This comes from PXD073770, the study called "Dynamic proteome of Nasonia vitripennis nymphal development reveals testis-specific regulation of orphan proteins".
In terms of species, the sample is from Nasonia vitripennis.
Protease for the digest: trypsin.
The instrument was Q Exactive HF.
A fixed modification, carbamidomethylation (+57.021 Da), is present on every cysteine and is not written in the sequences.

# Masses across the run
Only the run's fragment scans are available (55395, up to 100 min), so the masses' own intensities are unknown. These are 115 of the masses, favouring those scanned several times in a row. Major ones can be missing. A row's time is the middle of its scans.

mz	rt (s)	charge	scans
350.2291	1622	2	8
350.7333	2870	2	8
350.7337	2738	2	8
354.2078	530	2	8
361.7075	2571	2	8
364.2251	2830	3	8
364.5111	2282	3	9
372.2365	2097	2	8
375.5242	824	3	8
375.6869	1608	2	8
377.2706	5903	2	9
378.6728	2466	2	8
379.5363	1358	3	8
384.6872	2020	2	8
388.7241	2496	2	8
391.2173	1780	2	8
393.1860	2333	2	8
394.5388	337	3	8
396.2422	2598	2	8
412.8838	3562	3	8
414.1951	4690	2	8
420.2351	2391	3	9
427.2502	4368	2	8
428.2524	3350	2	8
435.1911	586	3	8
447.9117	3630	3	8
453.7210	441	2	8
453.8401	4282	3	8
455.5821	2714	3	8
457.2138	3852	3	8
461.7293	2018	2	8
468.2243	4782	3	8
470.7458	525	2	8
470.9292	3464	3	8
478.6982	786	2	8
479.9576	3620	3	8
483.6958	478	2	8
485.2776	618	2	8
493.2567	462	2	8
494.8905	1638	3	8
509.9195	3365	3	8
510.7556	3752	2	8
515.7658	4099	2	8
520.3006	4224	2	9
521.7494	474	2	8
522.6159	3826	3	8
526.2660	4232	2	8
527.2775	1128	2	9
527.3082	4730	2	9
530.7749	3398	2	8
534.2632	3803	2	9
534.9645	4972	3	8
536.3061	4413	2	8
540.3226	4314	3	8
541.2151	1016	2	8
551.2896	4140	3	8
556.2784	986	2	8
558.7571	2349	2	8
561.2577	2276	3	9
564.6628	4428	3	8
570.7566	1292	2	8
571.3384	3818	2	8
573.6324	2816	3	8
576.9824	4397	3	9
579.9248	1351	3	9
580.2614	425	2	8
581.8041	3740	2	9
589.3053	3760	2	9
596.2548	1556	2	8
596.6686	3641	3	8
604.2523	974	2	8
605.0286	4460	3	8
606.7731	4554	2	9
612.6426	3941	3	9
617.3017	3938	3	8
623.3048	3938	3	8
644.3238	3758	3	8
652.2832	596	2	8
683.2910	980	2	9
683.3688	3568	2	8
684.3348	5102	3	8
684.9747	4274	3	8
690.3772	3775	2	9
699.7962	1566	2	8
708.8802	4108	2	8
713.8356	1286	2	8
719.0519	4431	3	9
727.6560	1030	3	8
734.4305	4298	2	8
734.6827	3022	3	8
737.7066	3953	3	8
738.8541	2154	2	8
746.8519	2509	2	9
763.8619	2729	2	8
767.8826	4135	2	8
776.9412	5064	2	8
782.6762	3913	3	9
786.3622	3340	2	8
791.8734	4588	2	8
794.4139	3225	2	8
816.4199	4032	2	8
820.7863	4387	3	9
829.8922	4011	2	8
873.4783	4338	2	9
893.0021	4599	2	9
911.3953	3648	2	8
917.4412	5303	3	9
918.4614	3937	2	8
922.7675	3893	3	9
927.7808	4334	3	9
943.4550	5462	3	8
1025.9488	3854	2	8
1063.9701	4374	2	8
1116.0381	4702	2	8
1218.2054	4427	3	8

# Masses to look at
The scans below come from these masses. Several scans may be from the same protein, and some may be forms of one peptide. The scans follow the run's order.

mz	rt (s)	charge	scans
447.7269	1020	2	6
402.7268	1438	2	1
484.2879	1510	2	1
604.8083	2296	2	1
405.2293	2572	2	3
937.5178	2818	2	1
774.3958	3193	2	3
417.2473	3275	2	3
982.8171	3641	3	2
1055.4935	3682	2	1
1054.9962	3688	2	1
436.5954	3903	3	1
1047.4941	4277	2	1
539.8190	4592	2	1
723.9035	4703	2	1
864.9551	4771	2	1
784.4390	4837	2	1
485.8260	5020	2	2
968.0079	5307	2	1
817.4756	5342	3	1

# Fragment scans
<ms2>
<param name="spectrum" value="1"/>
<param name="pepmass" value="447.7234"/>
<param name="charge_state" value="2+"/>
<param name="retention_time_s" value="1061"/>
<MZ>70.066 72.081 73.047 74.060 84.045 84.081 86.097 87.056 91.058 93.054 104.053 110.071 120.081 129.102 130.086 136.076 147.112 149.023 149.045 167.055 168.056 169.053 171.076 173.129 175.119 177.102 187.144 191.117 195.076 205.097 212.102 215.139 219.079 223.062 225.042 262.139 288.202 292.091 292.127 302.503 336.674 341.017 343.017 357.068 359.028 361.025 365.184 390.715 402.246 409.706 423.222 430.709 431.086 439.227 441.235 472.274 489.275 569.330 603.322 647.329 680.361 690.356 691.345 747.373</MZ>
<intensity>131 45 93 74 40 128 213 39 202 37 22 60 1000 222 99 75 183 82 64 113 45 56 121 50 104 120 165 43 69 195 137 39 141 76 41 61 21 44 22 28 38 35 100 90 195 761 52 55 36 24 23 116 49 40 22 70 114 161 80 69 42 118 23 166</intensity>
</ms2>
Top hit: FGSNSNIR - 0.99
Assigned peaks: y1 at 175.12, y2 at 288.20, y3 at 402.25, y4 at 489.28, y5 at 603.32, y6 at 690.36, y7 at 747.37, b2 at 205.10, b3 at 292.13, y6-H2O²⁺ at 336.67, y7-H2O²⁺ at 365.18, a2 at 177.10, imm(L/I) at 86.10, imm(N) at 87.06, imm(F) at 120.08

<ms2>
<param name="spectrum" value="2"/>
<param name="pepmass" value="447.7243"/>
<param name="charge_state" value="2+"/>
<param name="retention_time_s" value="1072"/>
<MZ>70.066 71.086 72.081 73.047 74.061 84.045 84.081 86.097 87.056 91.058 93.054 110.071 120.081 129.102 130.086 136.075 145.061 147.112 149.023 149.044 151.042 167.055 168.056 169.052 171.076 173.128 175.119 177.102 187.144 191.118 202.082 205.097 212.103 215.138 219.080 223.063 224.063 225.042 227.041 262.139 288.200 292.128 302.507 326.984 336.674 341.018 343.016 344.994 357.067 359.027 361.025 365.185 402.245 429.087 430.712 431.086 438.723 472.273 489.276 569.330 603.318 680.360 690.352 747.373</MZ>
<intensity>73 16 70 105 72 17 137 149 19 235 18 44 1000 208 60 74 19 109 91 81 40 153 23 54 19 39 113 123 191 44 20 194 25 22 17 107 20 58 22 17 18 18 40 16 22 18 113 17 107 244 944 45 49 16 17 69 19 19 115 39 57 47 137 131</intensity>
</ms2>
The same precursor as scan 1 and at about the same time. Shared peaks include scan 1's b3, y1, y2, y3, y4, y5, y6 and y7.
Top hit: FGSNSNIR - 0.99
Assigned peaks: y1 at 175.12, y2 at 288.20, y3 at 402.25, y4 at 489.28, y5 at 603.32, y6 at 690.35, y7 at 747.37, b2 at 205.10, b3 at 292.13, y6-H2O²⁺ at 336.67, y7-H2O²⁺ at 365.19, a2 at 177.10, precursor-H2O²⁺ at 438.72, imm(L/I) at 86.10, imm(N) at 87.06, imm(F) at 120.08

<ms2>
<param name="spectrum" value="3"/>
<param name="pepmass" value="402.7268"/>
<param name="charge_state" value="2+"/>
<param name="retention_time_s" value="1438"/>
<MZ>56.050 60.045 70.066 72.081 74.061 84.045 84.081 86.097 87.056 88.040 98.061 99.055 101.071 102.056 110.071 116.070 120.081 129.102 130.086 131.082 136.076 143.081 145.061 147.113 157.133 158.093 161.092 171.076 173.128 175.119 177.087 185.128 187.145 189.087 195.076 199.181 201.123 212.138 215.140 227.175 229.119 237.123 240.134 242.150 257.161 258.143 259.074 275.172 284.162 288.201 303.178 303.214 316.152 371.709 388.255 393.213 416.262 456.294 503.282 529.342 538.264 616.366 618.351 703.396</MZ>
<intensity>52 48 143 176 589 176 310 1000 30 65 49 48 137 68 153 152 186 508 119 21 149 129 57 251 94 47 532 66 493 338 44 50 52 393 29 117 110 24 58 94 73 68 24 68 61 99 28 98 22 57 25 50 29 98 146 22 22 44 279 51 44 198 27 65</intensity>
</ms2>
Top hit: TSIDLQK - 0.99
Assigned peaks: y1 at 147.11, y2 at 275.17, y3 at 388.26, y4 at 503.28, y5 at 616.37, y6 at 703.40, b2 at 189.09, y1-H2O at 129.10, y1-NH3 at 130.09, y2-H2O at 257.16, y2-NH3 at 258.14, b2-H2O at 171.08, b3-H2O at 284.16, a1 at 74.06, a2 at 161.09, int SI-CO at 173.13, int SI at 201.12, int ID at 229.12, int LQ at 242.15, int SID at 316.15, imm(S) at 60.05, imm(Q-NH3) at 84.05, imm(K-NH3) at 84.08, imm(L/I) at 86.10, imm(D) at 88.04, imm(Q) at 101.07

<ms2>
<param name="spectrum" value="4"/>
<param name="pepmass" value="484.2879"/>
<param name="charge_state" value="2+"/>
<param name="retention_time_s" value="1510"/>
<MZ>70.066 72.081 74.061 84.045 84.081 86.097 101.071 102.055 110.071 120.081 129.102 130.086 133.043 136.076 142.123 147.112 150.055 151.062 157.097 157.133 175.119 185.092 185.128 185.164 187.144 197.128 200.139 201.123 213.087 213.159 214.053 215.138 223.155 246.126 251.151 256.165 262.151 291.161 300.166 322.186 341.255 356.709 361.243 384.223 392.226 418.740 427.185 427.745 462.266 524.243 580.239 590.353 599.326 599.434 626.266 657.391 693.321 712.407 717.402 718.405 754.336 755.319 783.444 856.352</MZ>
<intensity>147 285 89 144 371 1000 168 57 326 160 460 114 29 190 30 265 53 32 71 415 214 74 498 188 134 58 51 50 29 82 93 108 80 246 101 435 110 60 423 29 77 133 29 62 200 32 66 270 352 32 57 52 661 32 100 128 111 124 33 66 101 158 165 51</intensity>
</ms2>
Top hit: LAAIHSLSR - 0.99
Assigned peaks: y1 at 175.12, y2 at 262.15, y4 at 462.27, y5 at 599.33, y5²⁺ at 300.17, y6 at 712.41, y6²⁺ at 356.71, y7 at 783.44, y7²⁺ at 392.23, y8²⁺ at 427.75, b2 at 185.13, b3 at 256.17, y5-H2O²⁺ at 291.16, y8-H2O²⁺ at 418.74, a2 at 157.13, int SL at 201.12, int IH-CO at 223.16, int IH at 251.15, int AIH at 322.19, imm(L/I) at 86.10, imm(H) at 110.07

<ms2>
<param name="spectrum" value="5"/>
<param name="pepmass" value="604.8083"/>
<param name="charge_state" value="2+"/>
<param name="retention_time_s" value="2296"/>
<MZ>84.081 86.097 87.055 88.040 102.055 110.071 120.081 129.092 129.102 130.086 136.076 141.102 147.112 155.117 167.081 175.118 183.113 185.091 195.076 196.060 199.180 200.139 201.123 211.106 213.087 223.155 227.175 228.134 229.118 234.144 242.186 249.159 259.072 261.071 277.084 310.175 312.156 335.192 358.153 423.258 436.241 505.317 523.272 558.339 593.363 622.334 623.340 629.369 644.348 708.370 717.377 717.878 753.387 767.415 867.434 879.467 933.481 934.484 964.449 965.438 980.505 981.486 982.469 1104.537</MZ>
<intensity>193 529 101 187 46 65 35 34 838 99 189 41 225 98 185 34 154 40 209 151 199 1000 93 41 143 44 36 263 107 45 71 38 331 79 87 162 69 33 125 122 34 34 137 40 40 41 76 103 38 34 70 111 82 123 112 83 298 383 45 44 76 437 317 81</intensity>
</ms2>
Top hit: NINNCGIIYK - 0.99
Assigned peaks: y1 at 147.11, y2 at 310.18, y3 at 423.26, y5 at 593.36, y6 at 753.39, y7 at 867.43, y8 at 981.49, b2 at 228.13, y1-H2O at 129.10, y1-NH3 at 130.09, y8-NH3 at 964.45, b2-NH3 at 211.11, a1 at 87.06, a2 at 200.14, imm(K-NH3) at 84.08, imm(L/I) at 86.10, imm(Y) at 136.08
Likely also present: EM[+15.9949]VEELKPDVVSTTSK (3+), giving y2 at 234.14, b2 at 277.08, y3 at 335.19, y4 at 436.24, y5 at 523.27, y9 at 933.48

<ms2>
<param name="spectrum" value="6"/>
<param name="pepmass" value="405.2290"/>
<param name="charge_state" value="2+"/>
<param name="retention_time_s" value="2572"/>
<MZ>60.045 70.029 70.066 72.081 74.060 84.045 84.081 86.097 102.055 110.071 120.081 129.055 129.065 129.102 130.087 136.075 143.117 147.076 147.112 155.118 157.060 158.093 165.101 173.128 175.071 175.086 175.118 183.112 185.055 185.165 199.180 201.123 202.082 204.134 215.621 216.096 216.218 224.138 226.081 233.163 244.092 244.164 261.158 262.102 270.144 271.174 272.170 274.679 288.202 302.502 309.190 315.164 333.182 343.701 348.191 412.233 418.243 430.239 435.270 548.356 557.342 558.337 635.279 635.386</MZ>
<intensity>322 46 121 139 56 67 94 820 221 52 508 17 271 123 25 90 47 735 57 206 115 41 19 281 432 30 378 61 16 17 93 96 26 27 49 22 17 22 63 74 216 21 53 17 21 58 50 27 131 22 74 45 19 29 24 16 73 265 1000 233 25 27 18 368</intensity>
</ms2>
Top hit: SSSIFLR - 0.99
Assigned peaks: y1 at 175.12, y2 at 288.20, y3 at 435.27, y4 at 548.36, y4²⁺ at 274.68, y5 at 635.39, b2 at 175.07, b3 at 262.10, y1-NH3 at 158.09, y2-NH3 at 271.17, y3-NH3 at 418.24, y5-H2O²⁺ at 309.19, b2-H2O at 157.06, b3-H2O at 244.09, a1 at 60.05, a2 at 147.08, int SI-CO at 173.13, int SI-H2O at 183.11, int SI at 201.12, int IF-CO at 233.16, int IF at 261.16, int SIF at 348.19, imm(L/I) at 86.10, imm(F) at 120.08

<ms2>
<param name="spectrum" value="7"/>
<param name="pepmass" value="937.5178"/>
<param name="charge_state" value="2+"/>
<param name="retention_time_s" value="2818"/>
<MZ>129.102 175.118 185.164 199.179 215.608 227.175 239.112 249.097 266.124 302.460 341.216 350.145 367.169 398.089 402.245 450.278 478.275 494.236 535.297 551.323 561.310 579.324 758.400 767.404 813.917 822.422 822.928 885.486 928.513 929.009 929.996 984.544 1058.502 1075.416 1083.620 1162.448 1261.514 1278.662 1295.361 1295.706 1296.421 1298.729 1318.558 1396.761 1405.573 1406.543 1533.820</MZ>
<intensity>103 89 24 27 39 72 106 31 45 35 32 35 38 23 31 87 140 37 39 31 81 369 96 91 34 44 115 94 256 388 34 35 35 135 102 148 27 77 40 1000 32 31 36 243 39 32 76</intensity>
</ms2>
Top hit: LVQHTPDVVNQQLLNR - 0.99
Assigned peaks: y1 at 175.12, y3 at 402.25, y7 at 885.49, y8 at 984.54, y9 at 1083.62, y11 at 1295.71, y12 at 1396.76, y13 at 1533.82, y13²⁺ at 767.40, b3 at 341.22, b4 at 478.28, b5 at 579.32, y11-NH3 at 1278.66, y13-H2O²⁺ at 758.40, y14-H2O²⁺ at 822.42, y14-NH3²⁺ at 822.93, b5-H2O at 561.31, a2 at 185.16, a4 at 450.28, a5 at 551.32, precursor-H2O²⁺ at 928.51, precursor-NH3²⁺ at 929.01, int LL-CO at 199.18, int LL at 227.18, int HT at 239.11, int QH at 266.12, int QHT at 367.17

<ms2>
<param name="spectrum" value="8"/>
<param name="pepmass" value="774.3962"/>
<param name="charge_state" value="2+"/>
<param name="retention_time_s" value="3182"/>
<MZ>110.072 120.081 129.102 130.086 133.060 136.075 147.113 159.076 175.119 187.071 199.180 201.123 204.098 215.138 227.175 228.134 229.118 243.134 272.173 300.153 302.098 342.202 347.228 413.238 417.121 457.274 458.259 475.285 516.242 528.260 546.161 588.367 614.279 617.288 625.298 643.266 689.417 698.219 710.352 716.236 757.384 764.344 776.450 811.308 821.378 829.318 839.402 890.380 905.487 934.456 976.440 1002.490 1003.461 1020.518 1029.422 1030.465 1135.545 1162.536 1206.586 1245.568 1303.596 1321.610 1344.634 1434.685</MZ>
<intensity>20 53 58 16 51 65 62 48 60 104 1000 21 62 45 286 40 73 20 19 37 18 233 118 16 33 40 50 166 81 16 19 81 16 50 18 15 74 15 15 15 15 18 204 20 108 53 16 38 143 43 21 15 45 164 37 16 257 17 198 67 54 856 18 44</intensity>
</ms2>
Top hit: IIDADDESTIQSLK - 0.99
Assigned peaks: y1 at 147.11, y3 at 347.23, y4 at 475.29, y5 at 588.37, y6 at 689.42, y7 at 776.45, y8 at 905.49, y9 at 1020.52, y10 at 1135.55, y11 at 1206.59, y12 at 1321.61, y13 at 1434.69, b2 at 227.18, b3 at 342.20, b4 at 413.24, b5 at 528.26, y1-H2O at 129.10, y1-NH3 at 130.09, y4-H2O at 457.27, y4-NH3 at 458.26, y12-H2O at 1303.60, a2 at 199.18, int DA-CO at 159.08, int DA at 187.07, int SL at 201.12, int TI at 215.14, int ID at 229.12, int IDA at 300.15, int DAD at 302.10

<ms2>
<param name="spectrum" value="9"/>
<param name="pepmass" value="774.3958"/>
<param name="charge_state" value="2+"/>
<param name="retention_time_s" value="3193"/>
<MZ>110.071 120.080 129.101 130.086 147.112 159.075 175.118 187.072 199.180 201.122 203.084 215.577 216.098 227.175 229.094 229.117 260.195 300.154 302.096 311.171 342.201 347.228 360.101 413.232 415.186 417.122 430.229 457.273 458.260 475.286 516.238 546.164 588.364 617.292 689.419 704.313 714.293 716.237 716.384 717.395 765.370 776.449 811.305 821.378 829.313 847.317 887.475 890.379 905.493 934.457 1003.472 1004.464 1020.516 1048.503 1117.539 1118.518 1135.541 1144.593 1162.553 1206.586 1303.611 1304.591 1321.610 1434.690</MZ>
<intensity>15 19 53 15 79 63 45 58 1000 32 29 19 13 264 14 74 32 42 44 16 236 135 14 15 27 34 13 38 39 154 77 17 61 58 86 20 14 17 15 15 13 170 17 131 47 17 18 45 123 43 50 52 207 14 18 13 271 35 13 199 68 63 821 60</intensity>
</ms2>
Same precursor as scan 8 and at about the same time. Shared peaks include that scan's y6, y7, y8, y9, y10, y11, y12 and y13.
Top hit: IIDADDESTIQSLK - 0.99
Assigned peaks: y1 at 147.11, y2 at 260.20, y3 at 347.23, y4 at 475.29, y5 at 588.36, y6 at 689.42, y7 at 776.45, y8 at 905.49, y9 at 1020.52, y10 at 1135.54, y11 at 1206.59, y12 at 1321.61, y13 at 1434.69, b2 at 227.18, b3 at 342.20, y1-H2O at 129.10, y1-NH3 at 130.09, y4-H2O at 457.27, y4-NH3 at 458.26, y8-H2O at 887.48, y10-H2O at 1117.54, y10-NH3 at 1118.52, y12-H2O at 1303.61, y12-NH3 at 1304.59, a2 at 199.18, int DA-CO at 159.08, int DA at 187.07, int SL at 201.12, int QS at 216.10, int ID at 229.12, int IDA at 300.15, int DAD at 302.10, int DDE at 360.10, int DADD at 417.12, int STIQ at 430.23

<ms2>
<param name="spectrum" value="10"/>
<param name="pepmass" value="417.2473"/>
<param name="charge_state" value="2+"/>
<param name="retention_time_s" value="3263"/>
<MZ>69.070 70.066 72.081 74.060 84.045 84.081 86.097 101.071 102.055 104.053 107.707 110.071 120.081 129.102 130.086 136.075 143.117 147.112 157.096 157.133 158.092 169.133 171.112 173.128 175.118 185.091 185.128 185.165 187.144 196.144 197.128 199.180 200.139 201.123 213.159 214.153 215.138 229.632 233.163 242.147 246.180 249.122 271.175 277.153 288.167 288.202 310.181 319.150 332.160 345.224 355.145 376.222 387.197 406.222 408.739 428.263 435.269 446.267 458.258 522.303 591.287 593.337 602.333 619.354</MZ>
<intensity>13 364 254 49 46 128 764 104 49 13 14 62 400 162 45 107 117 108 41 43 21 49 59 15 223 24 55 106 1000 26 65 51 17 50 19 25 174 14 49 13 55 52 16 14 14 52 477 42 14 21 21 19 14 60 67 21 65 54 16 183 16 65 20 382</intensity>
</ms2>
Top hit: TLPSFIR - 0.98
Assigned peaks: y1 at 175.12, y2 at 288.20, y3 at 435.27, y4 at 522.30, y5 at 619.35, y5²⁺ at 310.18, b2 at 215.14, y1-NH3 at 158.09, y2-NH3 at 271.18, y5-NH3 at 602.33, b2-H2O at 197.13, a1 at 74.06, a2 at 187.14, int PS-CO at 157.10, int PS at 185.09, int PSF at 332.16, imm(P) at 70.07, imm(L/I) at 86.10, imm(F) at 120.08

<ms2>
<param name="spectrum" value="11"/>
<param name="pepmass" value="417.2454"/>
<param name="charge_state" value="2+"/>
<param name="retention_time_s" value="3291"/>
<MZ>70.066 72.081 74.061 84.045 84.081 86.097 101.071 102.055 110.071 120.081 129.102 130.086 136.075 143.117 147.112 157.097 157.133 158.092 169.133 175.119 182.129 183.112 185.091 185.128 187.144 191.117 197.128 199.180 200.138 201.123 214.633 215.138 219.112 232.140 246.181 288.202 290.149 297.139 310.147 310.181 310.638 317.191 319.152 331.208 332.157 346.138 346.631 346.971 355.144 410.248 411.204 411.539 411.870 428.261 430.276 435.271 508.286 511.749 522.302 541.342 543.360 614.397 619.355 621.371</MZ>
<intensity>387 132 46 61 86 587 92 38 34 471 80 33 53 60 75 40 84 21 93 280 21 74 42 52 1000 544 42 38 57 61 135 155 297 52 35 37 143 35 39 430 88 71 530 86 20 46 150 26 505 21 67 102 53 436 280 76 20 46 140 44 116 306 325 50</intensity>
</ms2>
Same precursor as scan 10 and at about the same time. Recurring here: that scan's b2, y1, y2, y3, y4, y5 and y5²⁺.
Top hit: TLPSFIR - 0.90
Assigned peaks: y1 at 175.12, y2 at 288.20, y3 at 435.27, y4 at 522.30, y5 at 619.36, y5²⁺ at 310.18, b2 at 215.14, y1-NH3 at 158.09, b2-H2O at 197.13, a1 at 74.06, a2 at 187.14, int PS-CO at 157.10, int PS at 185.09, int PSF at 332.16, imm(P) at 70.07, imm(L/I) at 86.10, imm(F) at 120.08
Likely also present: AFAILAAR (2+), giving b2 at 219.11, b3 at 290.15, y3 at 317.19, y4 at 430.28, y5 at 543.36, y6 at 614.40

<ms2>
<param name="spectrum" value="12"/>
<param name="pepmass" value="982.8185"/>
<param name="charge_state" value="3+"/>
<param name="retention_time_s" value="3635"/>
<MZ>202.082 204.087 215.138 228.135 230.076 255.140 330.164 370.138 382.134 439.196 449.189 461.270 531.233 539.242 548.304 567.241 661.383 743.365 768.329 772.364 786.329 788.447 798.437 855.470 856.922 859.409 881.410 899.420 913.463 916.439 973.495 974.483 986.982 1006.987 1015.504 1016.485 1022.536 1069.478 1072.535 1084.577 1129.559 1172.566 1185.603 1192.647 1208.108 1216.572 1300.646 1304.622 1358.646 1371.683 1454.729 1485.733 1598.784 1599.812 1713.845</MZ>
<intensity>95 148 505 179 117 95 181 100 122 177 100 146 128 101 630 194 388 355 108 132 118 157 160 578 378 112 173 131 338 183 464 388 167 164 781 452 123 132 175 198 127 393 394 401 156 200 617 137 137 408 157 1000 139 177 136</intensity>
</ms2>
Top hit: TLDNSASNLGM[+15.9949]LNINADTTQGHISSNLK with an M+1 precursor - 0.98
Assigned peaks: y4 at 461.27, y5 at 548.30, y6 at 661.38, y7 at 798.44, y8 at 855.47, y10 at 1084.58, y11 at 1185.60, y12 at 1300.65, y13 at 1371.68, y14 at 1485.73, y14²⁺ at 743.37, y15 at 1598.78, y16²⁺ at 856.92, y17²⁺ at 913.46, y18²⁺ at 986.98, y19²⁺ at 1015.50, y22²⁺ at 1172.57, y23²⁺ at 1208.11, b2 at 215.14, b3 at 330.16, b5 at 531.23, b9 at 916.44, y19-NH3²⁺ at 1006.99, b8-NH3 at 786.33, b9-NH3 at 899.42, b12-NH3 at 1216.57, int NS at 202.08, int NL at 228.14, int DN at 230.08

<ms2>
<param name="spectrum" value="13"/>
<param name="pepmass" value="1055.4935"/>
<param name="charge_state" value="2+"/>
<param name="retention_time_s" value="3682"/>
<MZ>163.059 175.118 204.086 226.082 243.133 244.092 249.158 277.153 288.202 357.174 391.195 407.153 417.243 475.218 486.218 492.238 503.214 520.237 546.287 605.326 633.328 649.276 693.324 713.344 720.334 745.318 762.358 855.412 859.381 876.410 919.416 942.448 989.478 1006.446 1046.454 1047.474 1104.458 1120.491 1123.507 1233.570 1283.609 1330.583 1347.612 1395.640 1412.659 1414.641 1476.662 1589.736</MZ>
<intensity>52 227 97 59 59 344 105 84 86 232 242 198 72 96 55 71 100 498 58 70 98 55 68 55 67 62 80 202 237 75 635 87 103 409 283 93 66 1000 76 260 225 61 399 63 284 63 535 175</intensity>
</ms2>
Top hit: LYNEIENINSPEM[+15.9949]EELR with an M+1 precursor - 0.99
Assigned peaks: y1 at 175.12, y2 at 288.20, y3 at 417.24, y4 at 546.29, y5 at 693.32, y7 at 919.42, y8 at 1006.45, y9 at 1120.49, y10 at 1233.57, y11 at 1347.61, y12 at 1476.66, y13 at 1589.74, b2 at 277.15, b3 at 391.20, b4 at 520.24, b5 at 633.33, b6 at 762.36, b7 at 876.41, b8 at 989.48, y7-CH4SO at 855.41, y8-CH4SO at 942.45, y11-CH4SO at 1283.61, y11-NH3 at 1330.58, y12-CH4SO at 1412.66, b4-NH3 at 503.21, b7-NH3 at 859.38, a2 at 249.16, a5 at 605.33, int NE-H2O at 226.08, int EI at 243.13, int NE at 244.09, int NEI at 357.17, int YNE at 407.15, int NEIE at 486.22

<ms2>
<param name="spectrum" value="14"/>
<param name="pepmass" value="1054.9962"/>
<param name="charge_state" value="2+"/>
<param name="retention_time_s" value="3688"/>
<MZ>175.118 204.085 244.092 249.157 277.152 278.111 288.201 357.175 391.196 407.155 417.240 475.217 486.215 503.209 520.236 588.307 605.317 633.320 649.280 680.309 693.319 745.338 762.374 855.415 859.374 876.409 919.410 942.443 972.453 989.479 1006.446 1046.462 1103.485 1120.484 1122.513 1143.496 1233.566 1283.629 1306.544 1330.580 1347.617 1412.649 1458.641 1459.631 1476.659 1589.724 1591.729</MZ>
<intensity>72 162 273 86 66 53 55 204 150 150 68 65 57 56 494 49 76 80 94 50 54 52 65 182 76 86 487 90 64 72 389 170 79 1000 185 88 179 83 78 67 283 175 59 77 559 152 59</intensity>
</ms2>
Top hit: LYNEIENINSPEM[+15.9949]EELR - 0.99
Assigned peaks: y1 at 175.12, y2 at 288.20, y3 at 417.24, y5 at 693.32, y7 at 919.41, y8 at 1006.45, y9 at 1120.48, y10 at 1233.57, y11 at 1347.62, y12 at 1476.66, y13 at 1589.72, b2 at 277.15, b3 at 391.20, b4 at 520.24, b5 at 633.32, b6 at 762.37, b7 at 876.41, b8 at 989.48, y7-CH4SO at 855.42, y8-CH4SO at 942.44, y11-NH3 at 1330.58, y12-CH4SO at 1412.65, y12-H2O at 1458.64, y12-NH3 at 1459.63, b4-NH3 at 503.21, b6-NH3 at 745.34, b7-NH3 at 859.37, b8-NH3 at 972.45, a2 at 249.16, precursor-NH3²⁺ at 1046.46, int NE at 244.09, int YN at 278.11, int NEI at 357.18, int YNE at 407.16, int NEIE at 486.22

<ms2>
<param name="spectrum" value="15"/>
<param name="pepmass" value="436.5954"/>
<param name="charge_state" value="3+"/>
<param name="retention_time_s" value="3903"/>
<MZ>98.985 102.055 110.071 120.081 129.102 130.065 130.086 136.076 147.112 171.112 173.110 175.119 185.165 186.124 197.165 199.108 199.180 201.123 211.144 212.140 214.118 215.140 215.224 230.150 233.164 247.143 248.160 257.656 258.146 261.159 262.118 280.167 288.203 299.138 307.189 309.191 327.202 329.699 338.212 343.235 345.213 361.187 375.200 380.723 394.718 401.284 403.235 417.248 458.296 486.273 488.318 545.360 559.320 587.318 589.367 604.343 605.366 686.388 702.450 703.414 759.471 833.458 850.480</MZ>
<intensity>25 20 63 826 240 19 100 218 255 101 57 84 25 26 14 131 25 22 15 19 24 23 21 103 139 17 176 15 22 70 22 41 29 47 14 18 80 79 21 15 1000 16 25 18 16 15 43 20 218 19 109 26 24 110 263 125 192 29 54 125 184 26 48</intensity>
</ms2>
Top hit: TKLFNVFIPTK - 0.99
Assigned peaks: y1 at 147.11, y2 at 248.16, y3 at 345.21, y3²⁺ at 173.11, y4 at 458.30, y5 at 605.37, b2 at 230.15, b3 at 343.24, b5 at 604.34, b6 at 703.41, b7 at 850.48, y1-H2O at 129.10, y1-NH3 at 130.09, y3-H2O at 327.20, b2-H2O at 212.14, b5-NH3 at 587.32, b6-NH3 at 686.39, b7-NH3 at 833.46, int NV-CO at 186.12, int PT at 199.11, int IP at 211.14, int NV at 214.12, int LF-CO at 233.16, int VF at 247.14, int LF at 261.16, int FN at 262.12, int FNV at 361.19, int LFN at 375.20, imm(F) at 120.08
Likely also present: LGITSLIR (2+), giving b2 at 171.11, y1 at 175.12, y2 at 288.20, y3 at 401.28, y4 at 488.32, y5 at 589.37, y6 at 702.45, y7 at 759.47

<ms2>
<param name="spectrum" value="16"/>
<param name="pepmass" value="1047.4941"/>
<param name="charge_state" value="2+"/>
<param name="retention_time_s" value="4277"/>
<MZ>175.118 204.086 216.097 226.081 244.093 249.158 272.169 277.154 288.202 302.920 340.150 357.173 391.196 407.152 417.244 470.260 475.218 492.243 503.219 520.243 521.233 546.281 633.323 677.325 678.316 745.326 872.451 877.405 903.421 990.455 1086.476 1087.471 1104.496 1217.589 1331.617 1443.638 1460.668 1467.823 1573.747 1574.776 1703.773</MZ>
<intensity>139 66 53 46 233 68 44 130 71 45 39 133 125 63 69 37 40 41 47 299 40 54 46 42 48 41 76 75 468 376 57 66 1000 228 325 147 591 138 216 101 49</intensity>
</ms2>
Top hit: LYNEIENINSPEMEELR with an M+1 precursor - 0.99
Assigned peaks: y1 at 175.12, y2 at 288.20, y3 at 417.24, y4 at 546.28, y5 at 677.33, y7 at 903.42, y8 at 990.46, y9 at 1104.50, y10 at 1217.59, y11 at 1331.62, y12 at 1460.67, y13 at 1573.75, b2 at 277.15, b3 at 391.20, b4 at 520.24, b5 at 633.32, y9-H2O at 1086.48, y9-NH3 at 1087.47, y12-NH3 at 1443.64, b4-NH3 at 503.22, a2 at 249.16, a4 at 492.24, int NE-CO at 216.10, int NE-H2O at 226.08, int NE at 244.09, int NEI at 357.17, int YNE at 407.15, int IENI at 470.26

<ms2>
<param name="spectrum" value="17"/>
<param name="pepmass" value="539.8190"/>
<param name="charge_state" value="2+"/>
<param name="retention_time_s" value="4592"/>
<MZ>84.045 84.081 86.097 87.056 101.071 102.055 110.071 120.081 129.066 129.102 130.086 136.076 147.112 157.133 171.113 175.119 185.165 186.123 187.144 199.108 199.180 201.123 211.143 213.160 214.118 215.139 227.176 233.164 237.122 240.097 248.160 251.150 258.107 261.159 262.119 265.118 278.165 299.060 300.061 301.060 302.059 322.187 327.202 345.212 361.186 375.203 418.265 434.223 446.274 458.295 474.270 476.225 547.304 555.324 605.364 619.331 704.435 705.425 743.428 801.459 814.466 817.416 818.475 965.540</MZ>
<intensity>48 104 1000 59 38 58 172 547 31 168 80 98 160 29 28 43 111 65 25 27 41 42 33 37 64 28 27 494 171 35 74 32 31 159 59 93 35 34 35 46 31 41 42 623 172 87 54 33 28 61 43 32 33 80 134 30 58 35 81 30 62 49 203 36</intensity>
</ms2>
Relative to scan 15, this peptide measures about 229.14 Da lighter. Shared peaks include that scan's y1, y2, y3, y4 and y5. Moved by the same mass: that scan's b5 to 375.20 (b3 here), b6 to 474.27 (b4 here).
Top hit: LFNVFIPTK - 0.99
Assigned peaks: y1 at 147.11, y2 at 248.16, y3 at 345.21, y4 at 458.30, y5 at 605.36, y6 at 704.44, y7 at 818.48, y8 at 965.54, b2 at 261.16, b3 at 375.20, b4 at 474.27, y1-H2O at 129.10, y1-NH3 at 130.09, y3-H2O at 327.20, a2 at 233.16, a4 at 446.27, int PT-CO at 171.11, int NV-CO at 186.12, int PT at 199.11, int IP at 211.14, int NV at 214.12, int FN at 262.12, int FNV at 361.19, imm(K-NH3) at 84.08, imm(L/I) at 86.10, imm(N) at 87.06, imm(F) at 120.08

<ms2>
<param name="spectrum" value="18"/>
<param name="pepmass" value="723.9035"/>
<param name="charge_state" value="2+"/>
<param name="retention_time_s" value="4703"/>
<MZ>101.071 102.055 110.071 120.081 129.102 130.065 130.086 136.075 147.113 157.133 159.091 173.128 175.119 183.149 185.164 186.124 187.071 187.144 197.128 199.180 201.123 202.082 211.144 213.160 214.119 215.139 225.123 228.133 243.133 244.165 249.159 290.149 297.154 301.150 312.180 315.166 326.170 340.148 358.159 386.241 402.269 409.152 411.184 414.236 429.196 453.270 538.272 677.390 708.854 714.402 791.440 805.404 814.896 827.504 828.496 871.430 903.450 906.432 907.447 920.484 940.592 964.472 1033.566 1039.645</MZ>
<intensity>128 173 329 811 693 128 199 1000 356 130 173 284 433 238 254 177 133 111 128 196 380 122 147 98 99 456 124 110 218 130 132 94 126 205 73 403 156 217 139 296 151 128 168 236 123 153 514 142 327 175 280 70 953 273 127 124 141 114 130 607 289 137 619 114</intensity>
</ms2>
Top hit: LSNVLENGFAAALK - 0.99
Assigned peaks: y1 at 147.11, y4 at 402.27, y7 at 677.39, y8 at 791.44, y9 at 920.48, y10 at 1033.57, b2 at 201.12, b3 at 315.17, b4 at 414.24, y1-H2O at 129.10, y1-NH3 at 130.09, y9-NH3 at 903.45, b3-H2O at 297.15, a2 at 173.13, a4 at 386.24, int AAA at 214.12, int FAA at 290.15, int SNV at 301.15, imm(E) at 102.06, imm(F) at 120.08

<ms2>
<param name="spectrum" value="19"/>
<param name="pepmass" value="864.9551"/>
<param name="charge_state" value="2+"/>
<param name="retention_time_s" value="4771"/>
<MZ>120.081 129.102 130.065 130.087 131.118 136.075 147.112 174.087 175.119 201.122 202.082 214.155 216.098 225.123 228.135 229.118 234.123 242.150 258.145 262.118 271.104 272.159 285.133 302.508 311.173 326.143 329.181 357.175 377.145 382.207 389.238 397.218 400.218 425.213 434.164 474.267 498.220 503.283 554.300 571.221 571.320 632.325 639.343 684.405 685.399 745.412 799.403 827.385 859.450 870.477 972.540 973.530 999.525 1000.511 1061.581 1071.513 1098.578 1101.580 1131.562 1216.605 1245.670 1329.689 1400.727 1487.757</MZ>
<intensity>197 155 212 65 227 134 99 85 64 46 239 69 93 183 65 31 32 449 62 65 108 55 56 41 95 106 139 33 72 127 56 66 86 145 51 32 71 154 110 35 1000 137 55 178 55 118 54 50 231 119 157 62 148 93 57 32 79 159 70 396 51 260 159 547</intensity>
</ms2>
Top hit: IQSALDELNLENLEK - 0.99
Assigned peaks: y1 at 147.11, y3 at 389.24, y4 at 503.28, y5 at 632.33, y6 at 745.41, y7 at 859.45, y8 at 972.54, y9 at 1101.58, y10 at 1216.61, y11 at 1329.69, y12 at 1400.73, y13 at 1487.76, b2 at 242.15, b3 at 329.18, b4 at 400.22, y1-H2O at 129.10, y1-NH3 at 130.09, y2-H2O at 258.15, y14-H2O²⁺ at 799.40, b2-NH3 at 225.12, b3-H2O at 311.17, b4-H2O at 382.21, a2 at 214.16, int LD-CO at 201.12, int QS at 216.10, int LN at 228.14, int LD at 229.12, int SAL at 272.16, int ELN at 357.18

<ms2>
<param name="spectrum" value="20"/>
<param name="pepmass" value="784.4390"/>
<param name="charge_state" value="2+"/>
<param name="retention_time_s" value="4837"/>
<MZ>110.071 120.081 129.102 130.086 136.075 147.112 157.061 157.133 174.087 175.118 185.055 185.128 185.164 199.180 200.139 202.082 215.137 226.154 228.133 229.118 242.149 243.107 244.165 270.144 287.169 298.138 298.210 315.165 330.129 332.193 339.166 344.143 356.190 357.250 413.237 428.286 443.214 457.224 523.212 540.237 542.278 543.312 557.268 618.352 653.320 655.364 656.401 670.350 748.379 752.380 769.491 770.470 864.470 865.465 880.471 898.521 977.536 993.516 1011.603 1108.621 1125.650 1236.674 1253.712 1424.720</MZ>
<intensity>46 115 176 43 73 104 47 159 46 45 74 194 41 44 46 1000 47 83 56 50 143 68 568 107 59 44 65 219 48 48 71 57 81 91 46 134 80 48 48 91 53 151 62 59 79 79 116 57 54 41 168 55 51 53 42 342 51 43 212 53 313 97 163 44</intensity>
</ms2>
Top hit: SNIQNLELLDALPK - 0.99
Assigned peaks: y1 at 147.11, y2 at 244.17, y3 at 357.25, y4 at 428.29, y5 at 543.31, y6 at 656.40, y8 at 898.52, y9 at 1011.60, y10 at 1125.65, y11 at 1253.71, b2 at 202.08, b3 at 315.17, b5 at 557.27, b6 at 670.35, y1-H2O at 129.10, y1-NH3 at 130.09, y2-H2O at 226.15, y10-NH3 at 1108.62, y11-NH3 at 1236.67, y11-H2O²⁺ at 618.35, b2-NH3 at 185.06, b3-NH3 at 298.14, b5-NH3 at 540.24, b6-NH3 at 653.32, a2 at 174.09, a3 at 287.17, int AL-CO at 157.13, int AL at 185.13, int NI-CO at 200.14, int NI at 228.13, int LD at 229.12, int IQ at 242.15, int QN at 243.11, int NIQ at 356.19, int LLDA at 413.24

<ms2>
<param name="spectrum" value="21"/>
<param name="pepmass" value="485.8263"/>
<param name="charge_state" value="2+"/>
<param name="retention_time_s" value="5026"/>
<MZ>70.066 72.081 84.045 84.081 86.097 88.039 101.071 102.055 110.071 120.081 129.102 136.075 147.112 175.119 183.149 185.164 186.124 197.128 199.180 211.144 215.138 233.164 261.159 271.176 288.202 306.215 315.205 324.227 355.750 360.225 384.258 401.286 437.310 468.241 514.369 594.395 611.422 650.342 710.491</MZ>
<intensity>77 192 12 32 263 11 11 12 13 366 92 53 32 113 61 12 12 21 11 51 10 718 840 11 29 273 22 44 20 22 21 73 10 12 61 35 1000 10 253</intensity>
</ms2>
Top hit: FLVPILLR - 0.99
Assigned peaks: y1 at 175.12, y2 at 288.20, y3 at 401.29, y4 at 514.37, y5 at 611.42, y5²⁺ at 306.22, y6 at 710.49, y6²⁺ at 355.75, b2 at 261.16, b3 at 360.23, y2-NH3 at 271.18, y3-NH3 at 384.26, y5-NH3 at 594.40, a2 at 233.16, int PI-CO at 183.15, int VP at 197.13, int PI at 211.14, int PIL at 324.23, int PILL at 437.31, imm(P) at 70.07, imm(V) at 72.08, imm(L/I) at 86.10, imm(F) at 120.08

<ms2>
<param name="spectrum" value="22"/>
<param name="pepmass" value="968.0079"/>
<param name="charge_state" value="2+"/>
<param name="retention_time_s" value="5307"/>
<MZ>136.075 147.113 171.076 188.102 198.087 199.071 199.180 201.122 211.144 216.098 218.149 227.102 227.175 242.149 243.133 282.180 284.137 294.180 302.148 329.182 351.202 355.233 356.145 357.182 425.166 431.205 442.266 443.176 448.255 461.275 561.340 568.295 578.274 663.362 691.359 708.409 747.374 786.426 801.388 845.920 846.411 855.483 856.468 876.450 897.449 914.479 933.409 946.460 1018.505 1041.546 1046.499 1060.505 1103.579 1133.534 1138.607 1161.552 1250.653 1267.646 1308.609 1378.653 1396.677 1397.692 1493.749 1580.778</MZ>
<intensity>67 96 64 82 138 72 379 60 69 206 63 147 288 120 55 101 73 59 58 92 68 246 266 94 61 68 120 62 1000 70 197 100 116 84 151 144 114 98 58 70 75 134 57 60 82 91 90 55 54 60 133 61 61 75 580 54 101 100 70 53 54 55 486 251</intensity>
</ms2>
Top hit: ILQSPEEPWFFLPGFK - 0.99
Assigned peaks: y1 at 147.11, y2 at 294.18, y3 at 351.20, y4 at 448.26, y5 at 561.34, y6 at 708.41, y7 at 855.48, y8 at 1041.55, y9 at 1138.61, y10 at 1267.65, y11 at 1396.68, y12 at 1493.75, y12²⁺ at 747.37, y13 at 1580.78, b2 at 227.18, b3 at 355.23, b4 at 442.27, y14-H2O²⁺ at 845.92, y14-NH3²⁺ at 846.41, b8-H2O at 876.45, a2 at 199.18, int QS-CO at 188.10, int QS-H2O at 198.09, int LP at 211.14, int QS at 216.10, int PE at 227.10, int LQ at 242.15, int PW at 284.14, int PGF at 302.15, int LQS at 329.18, int PEE at 356.15, int PWF at 431.21, int SPEE at 443.18, int PWFF at 578.27, int PWFFL at 691.36, y11 13C at 1397.69

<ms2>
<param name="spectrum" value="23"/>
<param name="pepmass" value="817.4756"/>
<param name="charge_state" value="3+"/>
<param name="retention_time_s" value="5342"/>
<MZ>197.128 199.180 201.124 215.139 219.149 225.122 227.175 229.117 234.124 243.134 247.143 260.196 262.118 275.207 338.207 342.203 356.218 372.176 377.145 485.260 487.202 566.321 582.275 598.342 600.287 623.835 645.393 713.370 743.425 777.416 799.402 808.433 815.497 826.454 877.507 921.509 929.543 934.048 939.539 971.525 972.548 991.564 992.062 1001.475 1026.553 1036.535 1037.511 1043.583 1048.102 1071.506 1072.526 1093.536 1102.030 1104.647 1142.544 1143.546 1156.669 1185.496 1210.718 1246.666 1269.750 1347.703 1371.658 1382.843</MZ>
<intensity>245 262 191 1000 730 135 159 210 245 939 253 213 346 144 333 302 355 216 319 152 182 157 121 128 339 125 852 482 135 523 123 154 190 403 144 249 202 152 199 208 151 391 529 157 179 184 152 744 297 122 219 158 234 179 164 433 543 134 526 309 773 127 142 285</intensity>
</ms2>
Top hit: ELLLDLEELILINNGLPSSVKK - 0.99
Assigned peaks: y2 at 275.21, y6 at 645.39, y8 at 815.50, y9 at 929.54, y10 at 1043.58, y11 at 1156.67, y12 at 1269.75, y13 at 1382.84, y16²⁺ at 877.51, y17²⁺ at 934.05, y18²⁺ at 991.56, y19²⁺ at 1048.10, y20²⁺ at 1104.65, b2 at 243.13, b3 at 356.22, b7 at 826.45, y10-NH3 at 1026.55, b2-H2O at 225.12, b3-H2O at 338.21, b5-H2O at 566.32, a2 at 215.14, int LL-CO at 199.18, int LD-CO at 201.12, int LL at 227.18, int LD at 229.12, int LLD at 342.20, int LEE at 372.18, int LEEL at 485.26, int DLEE at 487.20, y18²⁺ 13C at 992.06

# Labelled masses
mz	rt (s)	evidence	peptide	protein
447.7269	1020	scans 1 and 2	FGSNSNIR	Vitellogenin domain-containing protein (A0A7M7G6M5)
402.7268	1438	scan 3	TSIDLQK	Vitellogenin domain-containing protein (A0A7M7G6M5)
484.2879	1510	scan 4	LAAIHSLSR	Vitellogenin domain-containing protein (A0A7M7G6M5)
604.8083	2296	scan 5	NINNCGIIYK	Vitellogenin domain-containing protein (A0A7M7G6M5)
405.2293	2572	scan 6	SSSIFLR	Vitellogenin domain-containing protein (A0A7M7G6M5)
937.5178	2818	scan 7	LVQHTPDVVNQQLLNR	Vitellogenin domain-containing protein (A0A7M7G6M5)
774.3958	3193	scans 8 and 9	IIDADDESTIQSLK	Vitellogenin domain-containing protein (A0A7M7G6M5)
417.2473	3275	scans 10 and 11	TLPSFIR	Vitellogenin domain-containing protein (A0A7M7G6M5)
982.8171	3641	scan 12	TLDNSASNLGM[+15.9949]LNINADTTQGHISSNLK with an M+1 precursor	Vitellogenin domain-containing protein (A0A7M7G6M5)
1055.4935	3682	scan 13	LYNEIENINSPEM[+15.9949]EELR with an M+1 precursor	Vitellogenin domain-containing protein (A0A7M7G6M5)
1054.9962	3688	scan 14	LYNEIENINSPEM[+15.9949]EELR	Vitellogenin domain-containing protein (A0A7M7G6M5)
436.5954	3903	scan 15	TKLFNVFIPTK	Vitellogenin domain-containing protein (A0A7M7G6M5)
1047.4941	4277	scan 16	LYNEIENINSPEMEELR with an M+1 precursor	Vitellogenin domain-containing protein (A0A7M7G6M5)
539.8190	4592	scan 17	LFNVFIPTK	Vitellogenin domain-containing protein (A0A7M7G6M5)
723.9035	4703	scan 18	LSNVLENGFAAALK	Vitellogenin domain-containing protein (A0A7M7G6M5)
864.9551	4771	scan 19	IQSALDELNLENLEK	Vitellogenin domain-containing protein (A0A7M7G6M5)
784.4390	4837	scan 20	SNIQNLELLDALPK	Vitellogenin domain-containing protein (A0A7M7G6M5)
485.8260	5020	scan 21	FLVPILLR	Vitellogenin domain-containing protein (A0A7M7G6M5)
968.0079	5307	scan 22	ILQSPEEPWFFLPGFK	Vitellogenin domain-containing protein (A0A7M7G6M5)
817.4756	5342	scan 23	ELLLDLEELILINNGLPSSVKK	Vitellogenin domain-containing protein (A0A7M7G6M5)

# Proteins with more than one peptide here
- Scans 1, 2, 3, 4, 5, 6, 7, 8, 9, 10, 11, 12, 13, 14, 15, 16, 17, 18, 19, 20, 21, 22 and 23: 18 peptides of Vitellogenin domain-containing protein (A0A7M7G6M5). These scans cover residues 355-402, 416-422, 441-447, 452-473, 536-543, 559-581, 633-646, 693-714, 877-887, 952-958, 1006-1015, 1037-1052 and 1064-1091 of its 1448 residues.